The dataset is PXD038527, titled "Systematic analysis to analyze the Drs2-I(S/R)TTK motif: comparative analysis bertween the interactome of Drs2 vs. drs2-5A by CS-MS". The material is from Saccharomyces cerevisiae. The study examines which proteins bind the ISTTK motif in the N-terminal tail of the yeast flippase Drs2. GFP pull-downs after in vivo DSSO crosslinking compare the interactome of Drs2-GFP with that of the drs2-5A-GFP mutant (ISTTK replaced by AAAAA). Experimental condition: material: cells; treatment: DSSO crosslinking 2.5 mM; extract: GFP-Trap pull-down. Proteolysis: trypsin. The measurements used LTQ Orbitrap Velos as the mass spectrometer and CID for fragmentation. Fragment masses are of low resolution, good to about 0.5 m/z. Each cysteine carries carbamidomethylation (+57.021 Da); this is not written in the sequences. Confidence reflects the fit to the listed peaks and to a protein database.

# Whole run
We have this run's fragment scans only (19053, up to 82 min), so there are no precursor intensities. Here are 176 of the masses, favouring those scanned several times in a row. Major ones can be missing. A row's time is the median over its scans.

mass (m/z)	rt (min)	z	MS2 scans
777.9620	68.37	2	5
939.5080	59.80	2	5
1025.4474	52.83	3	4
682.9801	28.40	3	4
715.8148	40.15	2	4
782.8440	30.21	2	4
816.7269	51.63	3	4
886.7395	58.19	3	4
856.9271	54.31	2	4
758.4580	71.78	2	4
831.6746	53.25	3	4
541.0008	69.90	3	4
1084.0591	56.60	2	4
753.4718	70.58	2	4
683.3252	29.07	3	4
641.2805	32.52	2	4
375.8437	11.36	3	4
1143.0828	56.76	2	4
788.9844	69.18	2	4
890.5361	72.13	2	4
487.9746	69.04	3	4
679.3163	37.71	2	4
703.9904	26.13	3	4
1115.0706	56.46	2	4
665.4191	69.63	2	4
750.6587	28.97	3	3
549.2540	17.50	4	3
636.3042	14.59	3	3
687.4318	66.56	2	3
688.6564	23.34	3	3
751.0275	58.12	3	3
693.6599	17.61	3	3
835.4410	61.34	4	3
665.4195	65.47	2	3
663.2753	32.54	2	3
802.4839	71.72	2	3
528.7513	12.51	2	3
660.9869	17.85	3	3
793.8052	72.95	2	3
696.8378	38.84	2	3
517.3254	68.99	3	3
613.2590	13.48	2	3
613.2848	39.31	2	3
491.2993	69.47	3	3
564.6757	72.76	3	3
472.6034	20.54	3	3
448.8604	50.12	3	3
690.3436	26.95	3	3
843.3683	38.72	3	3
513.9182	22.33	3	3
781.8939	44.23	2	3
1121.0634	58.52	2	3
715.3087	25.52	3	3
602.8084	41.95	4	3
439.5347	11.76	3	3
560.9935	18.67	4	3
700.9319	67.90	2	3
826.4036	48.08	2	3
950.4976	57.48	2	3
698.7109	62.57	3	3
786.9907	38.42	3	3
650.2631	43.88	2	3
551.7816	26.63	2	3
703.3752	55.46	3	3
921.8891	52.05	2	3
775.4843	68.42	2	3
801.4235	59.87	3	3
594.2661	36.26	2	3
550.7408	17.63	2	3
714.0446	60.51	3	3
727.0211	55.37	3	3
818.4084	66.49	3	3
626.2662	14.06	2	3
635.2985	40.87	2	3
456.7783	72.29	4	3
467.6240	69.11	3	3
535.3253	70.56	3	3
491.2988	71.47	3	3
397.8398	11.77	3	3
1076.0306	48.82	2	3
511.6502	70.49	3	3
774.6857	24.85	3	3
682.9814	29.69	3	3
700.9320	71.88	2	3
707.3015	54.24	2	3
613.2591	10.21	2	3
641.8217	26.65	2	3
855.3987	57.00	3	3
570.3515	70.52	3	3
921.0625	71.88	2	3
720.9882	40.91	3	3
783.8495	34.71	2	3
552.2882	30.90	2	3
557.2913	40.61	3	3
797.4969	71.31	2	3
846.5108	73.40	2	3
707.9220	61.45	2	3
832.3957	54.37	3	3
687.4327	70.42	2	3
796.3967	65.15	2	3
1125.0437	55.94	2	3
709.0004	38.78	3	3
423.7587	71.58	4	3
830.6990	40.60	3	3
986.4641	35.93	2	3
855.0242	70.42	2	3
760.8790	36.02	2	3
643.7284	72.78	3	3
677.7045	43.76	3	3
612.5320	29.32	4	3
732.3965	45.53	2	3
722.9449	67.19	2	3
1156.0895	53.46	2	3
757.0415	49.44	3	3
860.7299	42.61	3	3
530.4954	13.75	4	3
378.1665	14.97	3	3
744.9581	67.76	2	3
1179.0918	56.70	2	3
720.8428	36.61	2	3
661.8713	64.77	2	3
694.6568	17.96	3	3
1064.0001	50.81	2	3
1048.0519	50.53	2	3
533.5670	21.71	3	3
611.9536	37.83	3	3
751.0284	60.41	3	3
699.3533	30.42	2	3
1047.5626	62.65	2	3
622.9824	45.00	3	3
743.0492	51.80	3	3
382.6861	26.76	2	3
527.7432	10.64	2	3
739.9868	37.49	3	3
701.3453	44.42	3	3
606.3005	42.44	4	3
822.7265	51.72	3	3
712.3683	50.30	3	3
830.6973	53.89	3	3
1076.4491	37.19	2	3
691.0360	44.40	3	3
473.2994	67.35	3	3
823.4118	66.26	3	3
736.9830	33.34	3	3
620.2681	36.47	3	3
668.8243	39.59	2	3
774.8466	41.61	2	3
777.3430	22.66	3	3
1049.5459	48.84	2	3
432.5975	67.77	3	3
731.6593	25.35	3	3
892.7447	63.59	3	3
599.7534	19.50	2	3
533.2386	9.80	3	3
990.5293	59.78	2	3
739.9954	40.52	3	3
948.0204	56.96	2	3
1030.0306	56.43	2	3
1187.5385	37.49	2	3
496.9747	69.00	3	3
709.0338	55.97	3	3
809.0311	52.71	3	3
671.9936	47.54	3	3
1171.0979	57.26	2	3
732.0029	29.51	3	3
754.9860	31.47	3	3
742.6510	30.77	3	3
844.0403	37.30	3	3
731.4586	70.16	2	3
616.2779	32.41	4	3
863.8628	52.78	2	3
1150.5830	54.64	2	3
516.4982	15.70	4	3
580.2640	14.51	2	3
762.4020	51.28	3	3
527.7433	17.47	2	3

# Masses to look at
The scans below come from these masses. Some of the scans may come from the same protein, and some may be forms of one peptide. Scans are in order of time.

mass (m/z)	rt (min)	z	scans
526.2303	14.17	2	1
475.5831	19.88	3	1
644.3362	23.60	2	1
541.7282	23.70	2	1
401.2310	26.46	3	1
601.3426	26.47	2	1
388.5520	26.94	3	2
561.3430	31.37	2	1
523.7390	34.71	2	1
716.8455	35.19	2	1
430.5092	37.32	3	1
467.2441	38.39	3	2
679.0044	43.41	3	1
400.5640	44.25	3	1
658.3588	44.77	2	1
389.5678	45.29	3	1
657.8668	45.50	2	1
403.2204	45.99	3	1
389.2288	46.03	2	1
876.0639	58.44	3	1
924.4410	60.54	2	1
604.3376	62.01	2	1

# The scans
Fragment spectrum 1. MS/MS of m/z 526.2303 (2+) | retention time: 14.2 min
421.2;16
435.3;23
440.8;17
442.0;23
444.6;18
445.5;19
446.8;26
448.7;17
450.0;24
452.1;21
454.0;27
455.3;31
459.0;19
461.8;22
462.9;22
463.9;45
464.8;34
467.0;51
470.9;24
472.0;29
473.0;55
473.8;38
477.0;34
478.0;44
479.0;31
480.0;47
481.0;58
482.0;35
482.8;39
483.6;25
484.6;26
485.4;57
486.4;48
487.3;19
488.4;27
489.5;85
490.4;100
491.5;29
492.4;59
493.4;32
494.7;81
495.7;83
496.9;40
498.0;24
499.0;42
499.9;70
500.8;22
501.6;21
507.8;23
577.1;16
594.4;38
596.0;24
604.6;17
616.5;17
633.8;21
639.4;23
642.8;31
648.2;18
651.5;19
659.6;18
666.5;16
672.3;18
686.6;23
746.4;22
Ranking: no peptide assigned

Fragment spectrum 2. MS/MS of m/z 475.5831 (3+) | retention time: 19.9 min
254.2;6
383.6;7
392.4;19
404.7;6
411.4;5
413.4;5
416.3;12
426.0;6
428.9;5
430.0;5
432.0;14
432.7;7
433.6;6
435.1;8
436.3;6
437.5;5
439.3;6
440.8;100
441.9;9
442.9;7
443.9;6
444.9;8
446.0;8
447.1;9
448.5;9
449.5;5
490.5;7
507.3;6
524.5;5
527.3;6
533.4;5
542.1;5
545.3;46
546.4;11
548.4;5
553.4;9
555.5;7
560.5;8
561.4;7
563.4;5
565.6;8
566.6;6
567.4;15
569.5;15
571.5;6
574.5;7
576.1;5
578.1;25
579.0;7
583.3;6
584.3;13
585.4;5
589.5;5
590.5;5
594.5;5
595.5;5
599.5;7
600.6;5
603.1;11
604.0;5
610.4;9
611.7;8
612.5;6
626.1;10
Ranking:
#1 NRPRPSGN(+0.98)EGAIR (98%)
Peak identities: 440.8 b_8^2; 545.3 y_5; 578.1 y_11^2; 569.5 b_11^2; 416.3 y_4; 546.4 y_5 isotope; 626.1 b_12^2

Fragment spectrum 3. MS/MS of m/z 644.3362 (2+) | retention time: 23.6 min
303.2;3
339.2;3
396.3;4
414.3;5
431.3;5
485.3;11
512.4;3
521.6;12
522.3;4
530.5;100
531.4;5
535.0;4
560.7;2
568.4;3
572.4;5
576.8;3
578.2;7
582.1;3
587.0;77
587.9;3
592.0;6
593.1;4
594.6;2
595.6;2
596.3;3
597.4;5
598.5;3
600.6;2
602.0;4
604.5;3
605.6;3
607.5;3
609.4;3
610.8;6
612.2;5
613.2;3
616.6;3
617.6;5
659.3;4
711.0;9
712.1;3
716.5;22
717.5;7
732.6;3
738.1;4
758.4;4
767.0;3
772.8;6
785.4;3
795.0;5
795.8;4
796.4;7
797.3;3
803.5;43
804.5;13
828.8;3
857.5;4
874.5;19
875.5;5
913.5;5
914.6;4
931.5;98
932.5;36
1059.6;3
Ranking:
#1 DLKGASGEVQQR (99%)
Peak identities: 530.5 y_4 or y_10^2; 931.5 y_9; 587.0 y_11^2; 803.5 y_7; 932.5 y_9 isotope; 716.5 y_6; 874.5 y_8; 804.5 y_7 isotope; 485.3 b_5; 717.5 y_6 isotope; 572.4 b_6; 431.3 y_3; 875.5 y_8 isotope; 913.5 y_9-H2O; 659.3 y_5; 758.4 b_8; 396.3 b_4-H2O; 1059.6 y_10; 339.2 b_3-H2O; 303.2 y_2

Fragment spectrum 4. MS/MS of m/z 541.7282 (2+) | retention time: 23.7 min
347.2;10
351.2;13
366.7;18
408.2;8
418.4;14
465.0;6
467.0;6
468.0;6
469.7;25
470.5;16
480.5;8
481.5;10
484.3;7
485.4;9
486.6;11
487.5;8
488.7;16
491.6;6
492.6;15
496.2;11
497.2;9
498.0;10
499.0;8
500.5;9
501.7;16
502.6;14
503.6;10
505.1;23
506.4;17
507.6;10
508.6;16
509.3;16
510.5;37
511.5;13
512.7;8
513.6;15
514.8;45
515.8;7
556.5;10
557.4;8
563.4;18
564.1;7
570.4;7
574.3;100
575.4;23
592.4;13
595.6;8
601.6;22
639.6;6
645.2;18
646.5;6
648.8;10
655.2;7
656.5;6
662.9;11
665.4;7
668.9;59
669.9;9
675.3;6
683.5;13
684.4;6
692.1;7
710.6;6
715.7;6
Ranking: unknown

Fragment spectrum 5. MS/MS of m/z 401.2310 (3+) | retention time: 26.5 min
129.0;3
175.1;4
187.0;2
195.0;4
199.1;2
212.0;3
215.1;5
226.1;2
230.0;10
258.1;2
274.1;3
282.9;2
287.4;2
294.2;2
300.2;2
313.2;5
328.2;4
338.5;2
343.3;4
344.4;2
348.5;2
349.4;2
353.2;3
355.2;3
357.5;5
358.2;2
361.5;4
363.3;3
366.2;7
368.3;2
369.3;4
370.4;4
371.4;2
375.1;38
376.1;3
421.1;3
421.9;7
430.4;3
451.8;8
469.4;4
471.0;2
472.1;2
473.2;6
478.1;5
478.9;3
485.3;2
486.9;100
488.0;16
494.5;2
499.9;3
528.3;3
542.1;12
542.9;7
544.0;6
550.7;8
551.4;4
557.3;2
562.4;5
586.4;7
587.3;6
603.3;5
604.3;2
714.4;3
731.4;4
Ranking:
#1 TQLQKDIVEK (99%)
Peak identities: 486.9 y_8^2; 375.1 y_3; 542.1 y_9-H2O^2 or y_9-NH3^2; 230.0 b_2; 603.3 y_5; 731.4 y_6; 376.1 y_3 isotope; 604.3 y_5 isotope

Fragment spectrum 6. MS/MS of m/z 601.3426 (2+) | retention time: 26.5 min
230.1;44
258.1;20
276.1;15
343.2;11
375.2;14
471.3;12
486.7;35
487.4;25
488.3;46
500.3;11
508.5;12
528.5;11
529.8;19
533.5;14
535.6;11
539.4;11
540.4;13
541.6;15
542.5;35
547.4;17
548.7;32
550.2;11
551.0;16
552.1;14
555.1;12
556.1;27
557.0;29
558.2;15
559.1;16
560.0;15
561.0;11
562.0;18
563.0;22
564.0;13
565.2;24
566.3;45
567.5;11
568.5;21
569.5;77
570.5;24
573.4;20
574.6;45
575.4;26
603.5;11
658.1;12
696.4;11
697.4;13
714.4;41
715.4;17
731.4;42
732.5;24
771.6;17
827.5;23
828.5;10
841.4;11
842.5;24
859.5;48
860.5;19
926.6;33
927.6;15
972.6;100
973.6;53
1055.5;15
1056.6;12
Same neutral mass as scan 5, in a different charge state and at about the same time. The peaks in common include scan 5's b_2, y_3, y_5 and y_6.
Ranking:
#1 TQLQKDIVEK (99%)
Peak identities: 972.6 y_8; 973.6 y_8 isotope; 859.5 y_7; 488.3 y_4; 230.1 b_2; 731.4 y_6; 714.4 b_6; 926.6 b_8; 732.5 y_6 isotope; 842.5 y_7-NH3; 827.5 b_7; 258.1 y_2-H2O; 860.5 y_7 isotope; 715.4 b_6 isotope; 551.0 y_9^2; 276.1 y_2; 1055.5 b_9; 927.6 b_8 isotope; 375.2 y_3; 697.4 b_6-NH3; 1056.6 b_9 isotope; 471.3 b_4; 696.4 b_6-H2O; 343.2 b_3; 603.5 y_5; 828.5 b_7 isotope

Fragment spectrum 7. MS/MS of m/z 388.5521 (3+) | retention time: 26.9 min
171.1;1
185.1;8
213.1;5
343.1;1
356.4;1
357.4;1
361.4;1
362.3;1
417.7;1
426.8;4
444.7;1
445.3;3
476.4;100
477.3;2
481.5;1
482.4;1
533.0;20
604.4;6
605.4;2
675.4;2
Ranking:
#1 VLVEQEKYR (99%)
Peak identities: 476.4 y_7^2; 533.0 y_8^2; 185.1 a_2; 213.1 b_2; 426.8 y_6^2

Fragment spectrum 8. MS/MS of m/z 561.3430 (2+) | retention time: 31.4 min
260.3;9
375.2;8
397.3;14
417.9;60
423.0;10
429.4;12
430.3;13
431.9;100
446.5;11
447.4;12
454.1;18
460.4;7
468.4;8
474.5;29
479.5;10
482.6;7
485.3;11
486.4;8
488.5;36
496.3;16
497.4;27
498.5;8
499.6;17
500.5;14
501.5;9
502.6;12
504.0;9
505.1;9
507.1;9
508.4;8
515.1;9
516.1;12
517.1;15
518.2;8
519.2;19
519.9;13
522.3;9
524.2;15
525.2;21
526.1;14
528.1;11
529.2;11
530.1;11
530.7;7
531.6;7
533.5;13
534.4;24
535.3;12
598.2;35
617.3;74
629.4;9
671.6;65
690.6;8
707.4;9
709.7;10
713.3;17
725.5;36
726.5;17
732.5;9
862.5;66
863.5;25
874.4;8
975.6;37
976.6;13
Ranking:
#1 LNLRVEHIK (99%)
Peak identities: 431.9 b_7^2; 862.5 b_7; 975.6 b_8; 488.5 b_8^2; 725.5 b_6; 497.4 b_4; 863.5 b_7 isotope; 726.5 b_6 isotope; 397.3 y_3; 976.6 b_8 isotope; 707.4 b_6-H2O; 260.3 y_2; 498.5 b_4 isotope

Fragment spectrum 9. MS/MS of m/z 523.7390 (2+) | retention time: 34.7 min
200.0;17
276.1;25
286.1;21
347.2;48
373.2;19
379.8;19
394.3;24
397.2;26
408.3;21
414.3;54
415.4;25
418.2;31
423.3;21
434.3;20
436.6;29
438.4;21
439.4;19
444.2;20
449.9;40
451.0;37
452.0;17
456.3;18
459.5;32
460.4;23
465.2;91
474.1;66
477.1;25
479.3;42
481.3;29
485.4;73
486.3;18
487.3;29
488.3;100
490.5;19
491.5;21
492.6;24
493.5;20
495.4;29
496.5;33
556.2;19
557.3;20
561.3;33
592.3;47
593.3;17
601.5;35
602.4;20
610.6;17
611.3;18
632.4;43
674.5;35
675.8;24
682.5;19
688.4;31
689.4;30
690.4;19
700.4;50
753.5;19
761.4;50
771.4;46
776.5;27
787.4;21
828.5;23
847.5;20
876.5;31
Ranking: no confident match

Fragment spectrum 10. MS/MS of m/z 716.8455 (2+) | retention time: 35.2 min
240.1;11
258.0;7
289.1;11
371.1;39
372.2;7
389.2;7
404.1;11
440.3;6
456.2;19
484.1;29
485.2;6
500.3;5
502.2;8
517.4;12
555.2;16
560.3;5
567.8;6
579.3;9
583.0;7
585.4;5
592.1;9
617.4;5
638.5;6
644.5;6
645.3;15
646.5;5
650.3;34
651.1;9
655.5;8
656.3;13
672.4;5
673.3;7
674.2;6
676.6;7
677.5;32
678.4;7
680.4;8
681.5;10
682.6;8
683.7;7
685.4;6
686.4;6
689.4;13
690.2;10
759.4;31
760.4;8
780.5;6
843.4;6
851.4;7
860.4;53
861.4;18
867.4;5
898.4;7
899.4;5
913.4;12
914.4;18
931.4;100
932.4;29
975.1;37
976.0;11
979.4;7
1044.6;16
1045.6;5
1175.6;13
Ranking:
#1 EQMIATNQLDNR (99%)
Peak identities: 931.4 y_8; 860.4 y_7; 371.1 b_3-H2O; 759.4 y_6; 932.4 y_8 isotope; 484.1 b_4-H2O; 861.4 y_7 isotope; 914.4 y_8-NH3; 1044.6 y_9; 555.2 b_5-H2O; 645.3 y_5; 656.3 b_6-H2O; 1175.6 y_10; 913.4 y_8-H2O; 517.4 y_4; 404.1 y_3; 240.1 b_2-H2O; 289.1 y_2; 579.3 y_10-H2O^2; 502.2 b_4; 258.0 b_2; 389.2 b_3; 898.4 b_8-H2O; 843.4 y_7-NH3; 500.3 y_4-NH3; 646.5 y_5 isotope; 1045.6 y_9 isotope

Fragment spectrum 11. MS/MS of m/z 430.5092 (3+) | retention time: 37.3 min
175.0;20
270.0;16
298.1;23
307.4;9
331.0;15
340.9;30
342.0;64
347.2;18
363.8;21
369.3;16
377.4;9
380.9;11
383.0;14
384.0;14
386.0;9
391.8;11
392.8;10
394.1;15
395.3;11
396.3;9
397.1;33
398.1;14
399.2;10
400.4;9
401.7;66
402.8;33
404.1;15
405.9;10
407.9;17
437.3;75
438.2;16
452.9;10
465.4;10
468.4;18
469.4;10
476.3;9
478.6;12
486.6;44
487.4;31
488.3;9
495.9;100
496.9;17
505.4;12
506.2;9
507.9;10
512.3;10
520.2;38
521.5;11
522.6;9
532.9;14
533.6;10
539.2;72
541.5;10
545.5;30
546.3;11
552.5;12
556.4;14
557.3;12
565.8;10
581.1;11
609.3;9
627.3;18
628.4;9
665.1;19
Ranking:
#1 GETEQEM(+15.99)YMR (80%)
#2 GETEQEMYM(+15.99)R (10%)
Peak identities for the first candidate: 437.3 y_6^2; 175.0 y_1; 552.5 y_8^2

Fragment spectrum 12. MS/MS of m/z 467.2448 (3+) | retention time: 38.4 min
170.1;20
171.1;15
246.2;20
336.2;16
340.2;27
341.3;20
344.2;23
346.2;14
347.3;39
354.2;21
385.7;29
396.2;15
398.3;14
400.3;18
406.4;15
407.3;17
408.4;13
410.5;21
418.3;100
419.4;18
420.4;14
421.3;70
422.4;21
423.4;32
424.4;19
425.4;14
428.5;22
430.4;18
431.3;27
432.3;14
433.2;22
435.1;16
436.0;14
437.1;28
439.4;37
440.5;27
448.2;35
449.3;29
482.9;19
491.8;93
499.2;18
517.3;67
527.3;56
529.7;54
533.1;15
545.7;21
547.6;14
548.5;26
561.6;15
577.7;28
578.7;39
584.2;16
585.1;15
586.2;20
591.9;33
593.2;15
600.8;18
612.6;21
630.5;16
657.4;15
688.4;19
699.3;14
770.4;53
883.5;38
Ranking:
#1 AQSPDEAALVATAR (99%)
Peak identities: 418.3 y_4; 491.8 b_10^2; 517.3 y_5; 527.3 b_11^2; 770.4 b_8; 347.3 y_3; 883.5 b_9; 385.7 b_8^2; 246.2 y_2; 419.4 y_4 isotope; 400.3 y_4-H2O; 600.8 y_12^2; 499.2 b_5; 630.5 y_6; 699.3 b_7

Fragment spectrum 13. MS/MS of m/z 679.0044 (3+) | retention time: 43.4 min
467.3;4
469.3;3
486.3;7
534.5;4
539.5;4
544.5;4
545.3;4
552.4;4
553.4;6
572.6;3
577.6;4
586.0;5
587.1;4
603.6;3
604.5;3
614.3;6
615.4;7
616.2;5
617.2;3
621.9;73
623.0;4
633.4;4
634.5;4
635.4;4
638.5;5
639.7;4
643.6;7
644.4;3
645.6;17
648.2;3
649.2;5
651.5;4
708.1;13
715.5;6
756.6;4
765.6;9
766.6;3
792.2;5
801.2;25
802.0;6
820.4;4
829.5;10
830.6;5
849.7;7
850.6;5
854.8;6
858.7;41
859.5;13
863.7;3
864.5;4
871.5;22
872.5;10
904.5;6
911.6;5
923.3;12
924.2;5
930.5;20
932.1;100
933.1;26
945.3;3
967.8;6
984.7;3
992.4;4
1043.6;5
Ranking:
#1 TAFDADKDKITNYELYK (99%)
Peak identities: 932.1 y_15^2; 621.9 y_15^3; 858.7 y_14^2; 801.2 y_13^2; 930.5 y_7; 645.6 y_16^3; 708.1 y_11^2; 923.3 y_15-H2O^2; 829.5 y_6; 765.6 y_12^2; 715.5 y_5; 1043.6 y_8; 830.6 y_6 isotope; 864.5 b_8; 552.4 y_4

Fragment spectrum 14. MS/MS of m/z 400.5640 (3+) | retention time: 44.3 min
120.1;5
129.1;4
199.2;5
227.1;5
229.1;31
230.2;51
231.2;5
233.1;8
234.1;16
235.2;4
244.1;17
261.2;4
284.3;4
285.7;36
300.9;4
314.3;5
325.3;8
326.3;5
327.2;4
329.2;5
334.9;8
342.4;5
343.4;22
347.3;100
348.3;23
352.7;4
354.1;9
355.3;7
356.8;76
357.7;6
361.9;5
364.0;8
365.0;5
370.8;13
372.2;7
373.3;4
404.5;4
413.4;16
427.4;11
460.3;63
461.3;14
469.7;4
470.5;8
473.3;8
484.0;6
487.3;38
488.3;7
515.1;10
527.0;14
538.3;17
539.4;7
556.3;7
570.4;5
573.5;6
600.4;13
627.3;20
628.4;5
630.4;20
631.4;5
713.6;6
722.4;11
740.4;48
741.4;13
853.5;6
Ranking:
#1 HTPKYLLNTI (99%)
Peak identities: 347.3 y_3; 460.3 y_4; 740.4 b_6; 285.7 b_7^3; 627.3 b_5; 461.3 y_4 isotope; 741.4 b_6 isotope; 370.8 b_6^2; 722.4 b_6-H2O; 427.4 b_7^2; 233.1 y_2; 853.5 b_7; 573.5 y_5; 628.4 b_5 isotope; 314.3 b_5^2; 329.2 y_3-H2O

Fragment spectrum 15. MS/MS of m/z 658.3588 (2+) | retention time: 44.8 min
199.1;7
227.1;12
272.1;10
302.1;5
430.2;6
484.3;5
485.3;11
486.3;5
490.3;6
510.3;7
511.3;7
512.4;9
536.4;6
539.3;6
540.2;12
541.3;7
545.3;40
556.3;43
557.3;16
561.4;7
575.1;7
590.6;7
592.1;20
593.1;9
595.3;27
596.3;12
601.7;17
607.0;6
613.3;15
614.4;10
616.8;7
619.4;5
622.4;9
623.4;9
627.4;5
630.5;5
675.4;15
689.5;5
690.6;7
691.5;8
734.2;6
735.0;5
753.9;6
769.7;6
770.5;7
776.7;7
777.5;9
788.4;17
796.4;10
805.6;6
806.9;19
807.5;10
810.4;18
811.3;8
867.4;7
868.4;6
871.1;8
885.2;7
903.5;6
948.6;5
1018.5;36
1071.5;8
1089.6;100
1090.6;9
Ranking:
#1 ILAN(+0.98)DINALETK (99%)
Peak identities: 1089.6 y_10; 545.3 y_10^2; 1018.5 y_9; 788.4 y_7; 675.4 y_6; 227.1 b_2; 1090.6 y_10 isotope; 623.4 b_6-H2O; 1071.5 y_10-H2O; 770.5 y_7-H2O; 199.1 a_2; 561.4 y_5; 510.3 b_5-H2O; 490.3 y_4; 903.5 y_8

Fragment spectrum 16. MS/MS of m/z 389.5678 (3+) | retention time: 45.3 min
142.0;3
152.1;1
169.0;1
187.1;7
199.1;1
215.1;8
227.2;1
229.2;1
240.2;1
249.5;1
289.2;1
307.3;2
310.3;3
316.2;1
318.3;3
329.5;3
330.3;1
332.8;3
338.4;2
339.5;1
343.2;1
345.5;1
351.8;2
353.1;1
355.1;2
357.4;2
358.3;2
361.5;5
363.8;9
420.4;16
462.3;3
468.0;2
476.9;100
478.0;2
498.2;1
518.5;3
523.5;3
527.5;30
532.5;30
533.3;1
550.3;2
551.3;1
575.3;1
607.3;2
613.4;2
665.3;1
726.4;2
Ranking:
#1 LTLLIDHVSR (99%)
Peak identities: 476.9 y_8^2; 527.5 y_9^2; 420.4 y_7^2; 363.8 y_6^2; 215.1 b_2; 187.1 a_2; 310.3 b_3-H2O; 518.5 y_9-H2O^2; 613.4 y_5

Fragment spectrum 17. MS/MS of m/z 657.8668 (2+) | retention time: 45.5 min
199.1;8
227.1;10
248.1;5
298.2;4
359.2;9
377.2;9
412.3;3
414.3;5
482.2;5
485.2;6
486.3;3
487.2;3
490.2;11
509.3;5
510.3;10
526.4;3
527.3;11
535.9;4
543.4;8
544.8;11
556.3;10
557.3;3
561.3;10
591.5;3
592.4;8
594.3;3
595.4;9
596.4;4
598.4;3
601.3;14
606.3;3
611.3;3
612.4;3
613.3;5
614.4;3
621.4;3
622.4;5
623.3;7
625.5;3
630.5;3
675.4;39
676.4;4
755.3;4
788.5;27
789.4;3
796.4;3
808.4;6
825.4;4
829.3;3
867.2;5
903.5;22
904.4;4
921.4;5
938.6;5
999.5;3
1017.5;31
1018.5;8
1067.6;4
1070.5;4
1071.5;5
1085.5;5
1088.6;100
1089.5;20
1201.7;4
Relative to scan 15, the neutral mass is about 0.98 Da lighter. Shared peaks include that scan's b_2, y_4, y_5, y_6, y_7, y_8 and y_10^2.
Ranking:
#1 ILANDINALETK (99%)
Peak identities: 1088.6 y_10; 675.4 y_6; 1017.5 y_9; 788.5 y_7; 903.5 y_8; 1089.5 y_10 isotope; 601.3 y_11^2; 527.3 b_5; 544.8 y_10^2; 490.2 y_4; 561.3 y_5; 227.1 b_2; 510.3 b_5-NH3; 359.2 y_3-H2O; 377.2 y_3; 199.1 a_2; 592.4 y_11-H2O^2; 1018.5 y_9 isotope; 623.3 b_6-NH3; 808.4 b_8-NH3; 622.4 b_6-H2O; 1071.5 y_10-NH3; 248.1 y_2; 938.6 b_9; 676.4 y_6 isotope; 904.4 y_8 isotope; 298.2 b_3; 1067.6 b_10; 1201.7 y_11; 825.4 b_8; 1070.5 y_10-H2O; 789.4 y_7 isotope; 999.5 y_9-H2O; 612.4 a_6; 412.3 b_4

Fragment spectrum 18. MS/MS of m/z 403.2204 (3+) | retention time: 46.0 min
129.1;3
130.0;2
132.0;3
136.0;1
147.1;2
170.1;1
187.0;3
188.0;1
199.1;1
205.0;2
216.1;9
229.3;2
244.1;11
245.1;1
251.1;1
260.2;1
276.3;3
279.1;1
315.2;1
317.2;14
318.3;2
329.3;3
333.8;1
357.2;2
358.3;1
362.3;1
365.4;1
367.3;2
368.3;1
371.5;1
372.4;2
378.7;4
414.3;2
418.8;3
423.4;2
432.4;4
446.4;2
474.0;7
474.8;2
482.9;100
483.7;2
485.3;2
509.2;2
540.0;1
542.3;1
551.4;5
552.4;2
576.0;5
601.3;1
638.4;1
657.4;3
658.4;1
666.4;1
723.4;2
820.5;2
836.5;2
Ranking:
#1 GWKIGDYAGIK (99%)
Peak identities: 482.9 y_9^2; 317.2 y_3; 244.1 b_2; 216.1 a_2; 576.0 y_10^2; 551.4 y_5; 129.1 y_1-H2O; 657.4 b_6; 329.3 b_6^2; 418.8 y_8^2; 276.3 y_5^2; 446.4 b_8^2; 723.4 y_7; 147.1 y_1; 552.4 y_5 isotope; 658.4 b_6 isotope

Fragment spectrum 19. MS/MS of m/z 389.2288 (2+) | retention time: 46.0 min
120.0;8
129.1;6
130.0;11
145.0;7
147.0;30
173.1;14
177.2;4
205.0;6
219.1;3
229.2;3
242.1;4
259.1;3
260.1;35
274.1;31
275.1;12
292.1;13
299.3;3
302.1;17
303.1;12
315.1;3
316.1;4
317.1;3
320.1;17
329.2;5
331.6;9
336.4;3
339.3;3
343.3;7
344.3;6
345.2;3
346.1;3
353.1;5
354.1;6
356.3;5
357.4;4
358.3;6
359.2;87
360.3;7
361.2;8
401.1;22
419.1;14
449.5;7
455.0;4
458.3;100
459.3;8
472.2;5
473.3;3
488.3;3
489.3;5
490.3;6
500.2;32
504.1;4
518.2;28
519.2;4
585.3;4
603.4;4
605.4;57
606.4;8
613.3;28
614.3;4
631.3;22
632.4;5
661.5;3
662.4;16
Ranking:
#1 AFTPTLK (75%)
#2 ATFPTLK (25%)
Peak identities for the first candidate: 458.3 y_4; 260.1 y_2; 500.2 b_5-H2O; 147.0 y_1; 613.3 b_6-H2O; 518.2 b_5; 631.3 b_6; 302.1 b_3-H2O; 320.1 b_3; 292.1 a_3; 130.0 y_1-NH3; 361.2 y_3; 120.0 immonium F; 459.3 y_4 isotope; 632.4 b_6 isotope; 519.2 b_5 isotope; 242.1 y_2-H2O; 614.3 b_6-H2O isotope; 219.1 b_2

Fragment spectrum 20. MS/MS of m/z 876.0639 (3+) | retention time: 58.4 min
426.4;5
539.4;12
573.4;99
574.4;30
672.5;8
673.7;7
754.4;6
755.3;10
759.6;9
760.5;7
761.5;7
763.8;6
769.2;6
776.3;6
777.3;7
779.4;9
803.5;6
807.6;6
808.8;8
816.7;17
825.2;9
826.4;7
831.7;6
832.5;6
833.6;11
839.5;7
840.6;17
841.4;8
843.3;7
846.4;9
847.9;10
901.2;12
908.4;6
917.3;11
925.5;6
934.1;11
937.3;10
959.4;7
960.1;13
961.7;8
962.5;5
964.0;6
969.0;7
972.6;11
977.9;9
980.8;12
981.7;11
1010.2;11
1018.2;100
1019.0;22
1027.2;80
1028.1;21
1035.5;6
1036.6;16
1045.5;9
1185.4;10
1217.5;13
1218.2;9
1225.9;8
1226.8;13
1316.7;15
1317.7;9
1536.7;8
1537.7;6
Ranking:
#1 IYDQSFASCLMGYQ(+0.98)DSSVPSTIR (75%)
#2 IYDQ(+0.98)SFASCLMGYQDSSVPSTIR (15%)
Peak identities for the first candidate: 1018.2 b_18-H2O^2; 573.4 y_5; 1027.2 b_18^2; 574.4 y_5 isotope; 1316.7 b_11; 1217.5 b_22-H2O^2; 1226.8 b_22^2; 901.2 y_16^2; 833.6 b_14^2; 937.3 y_17^2; 1185.4 b_10; 825.2 b_7; 759.6 y_7; 1317.7 b_11 isotope; 977.9 b_17^2; 846.4 y_8; 1536.7 b_13; 672.5 y_6; 969.0 b_17-H2O^2; 754.4 b_6; 925.5 b_16-H2O^2; 1537.7 b_13 isotope

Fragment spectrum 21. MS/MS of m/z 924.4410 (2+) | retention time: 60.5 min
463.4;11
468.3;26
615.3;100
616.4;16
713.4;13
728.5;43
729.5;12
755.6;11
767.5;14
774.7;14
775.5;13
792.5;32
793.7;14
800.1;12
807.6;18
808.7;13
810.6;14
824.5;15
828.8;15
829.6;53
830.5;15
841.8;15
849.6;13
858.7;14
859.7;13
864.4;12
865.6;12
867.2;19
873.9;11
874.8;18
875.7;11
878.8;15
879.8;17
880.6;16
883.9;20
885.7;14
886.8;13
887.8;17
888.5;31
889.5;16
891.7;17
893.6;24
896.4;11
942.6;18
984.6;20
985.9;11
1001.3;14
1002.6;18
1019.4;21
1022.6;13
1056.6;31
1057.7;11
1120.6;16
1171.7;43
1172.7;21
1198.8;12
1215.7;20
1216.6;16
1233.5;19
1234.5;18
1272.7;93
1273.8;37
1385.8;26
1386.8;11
Ranking:
#1 MDSELTDNLTIFYTGK (99%)
Peak identities: 615.3 y_5; 1272.7 y_11; 829.6 y_7; 728.5 y_6; 1171.7 y_10; 1273.8 y_11 isotope; 792.5 b_7 or y_14-H2O^2; 1056.6 y_9; 1385.8 y_12; 468.3 y_4; 1172.7 y_10 isotope; 1019.4 b_9; 1215.7 b_11-H2O; 942.6 y_8; 1002.6 b_9-NH3; 1120.6 b_10; 616.4 y_5 isotope; 830.5 y_7 isotope; 729.5 y_6 isotope; 1386.8 y_12 isotope; 1057.7 y_9 isotope

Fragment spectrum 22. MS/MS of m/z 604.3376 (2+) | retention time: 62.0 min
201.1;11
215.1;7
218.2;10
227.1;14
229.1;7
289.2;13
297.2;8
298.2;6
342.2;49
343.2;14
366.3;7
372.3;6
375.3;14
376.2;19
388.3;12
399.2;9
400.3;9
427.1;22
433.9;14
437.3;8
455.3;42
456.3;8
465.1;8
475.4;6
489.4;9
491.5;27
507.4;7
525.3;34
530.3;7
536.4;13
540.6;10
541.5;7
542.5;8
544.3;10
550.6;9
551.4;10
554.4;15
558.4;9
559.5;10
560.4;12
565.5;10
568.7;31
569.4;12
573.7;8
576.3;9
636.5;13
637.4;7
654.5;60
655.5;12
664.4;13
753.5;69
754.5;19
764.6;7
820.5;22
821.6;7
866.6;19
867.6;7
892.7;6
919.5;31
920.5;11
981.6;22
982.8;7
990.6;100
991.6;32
Ranking:
#1 IDLLKADYTR (80%)
Peak identities: 753.5 y_6; 654.5 b_6; 342.2 b_3; 455.3 b_4; 754.5 y_6 isotope; 866.6 y_7; 554.4 y_4; 433.9 y_7^2; 536.4 y_4-H2O; 636.5 b_6-H2O; 655.5 b_6 isotope; 201.1 a_2; 565.5 b_5-H2O; 456.3 b_4 isotope; 437.3 b_4-H2O; 229.1 b_2; 867.6 y_7 isotope

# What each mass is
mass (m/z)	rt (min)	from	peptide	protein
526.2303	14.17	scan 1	unknown	-
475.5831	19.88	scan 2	NRPRPSGN(+0.98)EGAIR	STM1
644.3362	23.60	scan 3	DLKGASGEVQQR	DNF1
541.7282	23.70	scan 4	unknown	-
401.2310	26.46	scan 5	TQLQKDIVEK	SAM2
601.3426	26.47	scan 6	TQLQKDIVEK	SAM2
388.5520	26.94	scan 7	VLVEQEKYR	EMP47
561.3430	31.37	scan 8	LNLRVEHIK	RPL21A (or a close relative)
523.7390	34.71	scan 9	unknown	-
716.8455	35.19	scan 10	EQMIATNQLDNR	DNF1
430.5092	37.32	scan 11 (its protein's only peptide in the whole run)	GETEQEM(+15.99)YMR (site uncertain)	TFC7 (rests on one peptide)
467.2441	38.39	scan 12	AQSPDEAALVATAR	DNF1
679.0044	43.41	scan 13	TAFDADKDKITNYELYK	EMP47
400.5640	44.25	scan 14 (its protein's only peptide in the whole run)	HTPKYLLNTI	YNL179C (rests on one peptide)
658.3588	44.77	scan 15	ILAN(+0.98)DINALETK	EMP47
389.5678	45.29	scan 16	LTLLIDHVSR	LCB4
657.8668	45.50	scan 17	ILANDINALETK	EMP47
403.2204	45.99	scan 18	GWKIGDYAGIK	ADH1 (or a close relative)
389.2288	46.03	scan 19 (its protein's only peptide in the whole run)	AFTPTLK (uncertain)	YMR178W, if the peptide is right (rests on one peptide)
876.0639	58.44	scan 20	IYDQSFASCLMGYQ(+0.98)DSSVPSTIR (site uncertain)	EMP47
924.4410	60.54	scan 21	MDSELTDNLTIFYTGK	LCB4
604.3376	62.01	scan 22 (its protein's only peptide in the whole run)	IDLLKADYTR (uncertain)	LST4, if the peptide is right (rests on one peptide)

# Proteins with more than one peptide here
- Scans 3, 10 and 12: 3 peptides of Phospholipid-transporting ATPase DNF1 (DNF1, P32660). These scans cover residues 754-765, 796-809 and 1532-1543 of its 1571 residues.
- Scans 7, 13, 15, 17 and 20: 4 peptides of Protein EMP47 (EMP47, P43555). These scans cover residues 171-193, 290-306, 315-326 and 386-394 of its 445 residues.
- Scans 16 and 21: 2 peptides of Sphingoid long chain base kinase 4 (LCB4, Q12246). These scans cover residues 187-196 and 499-514 of its 624 residues.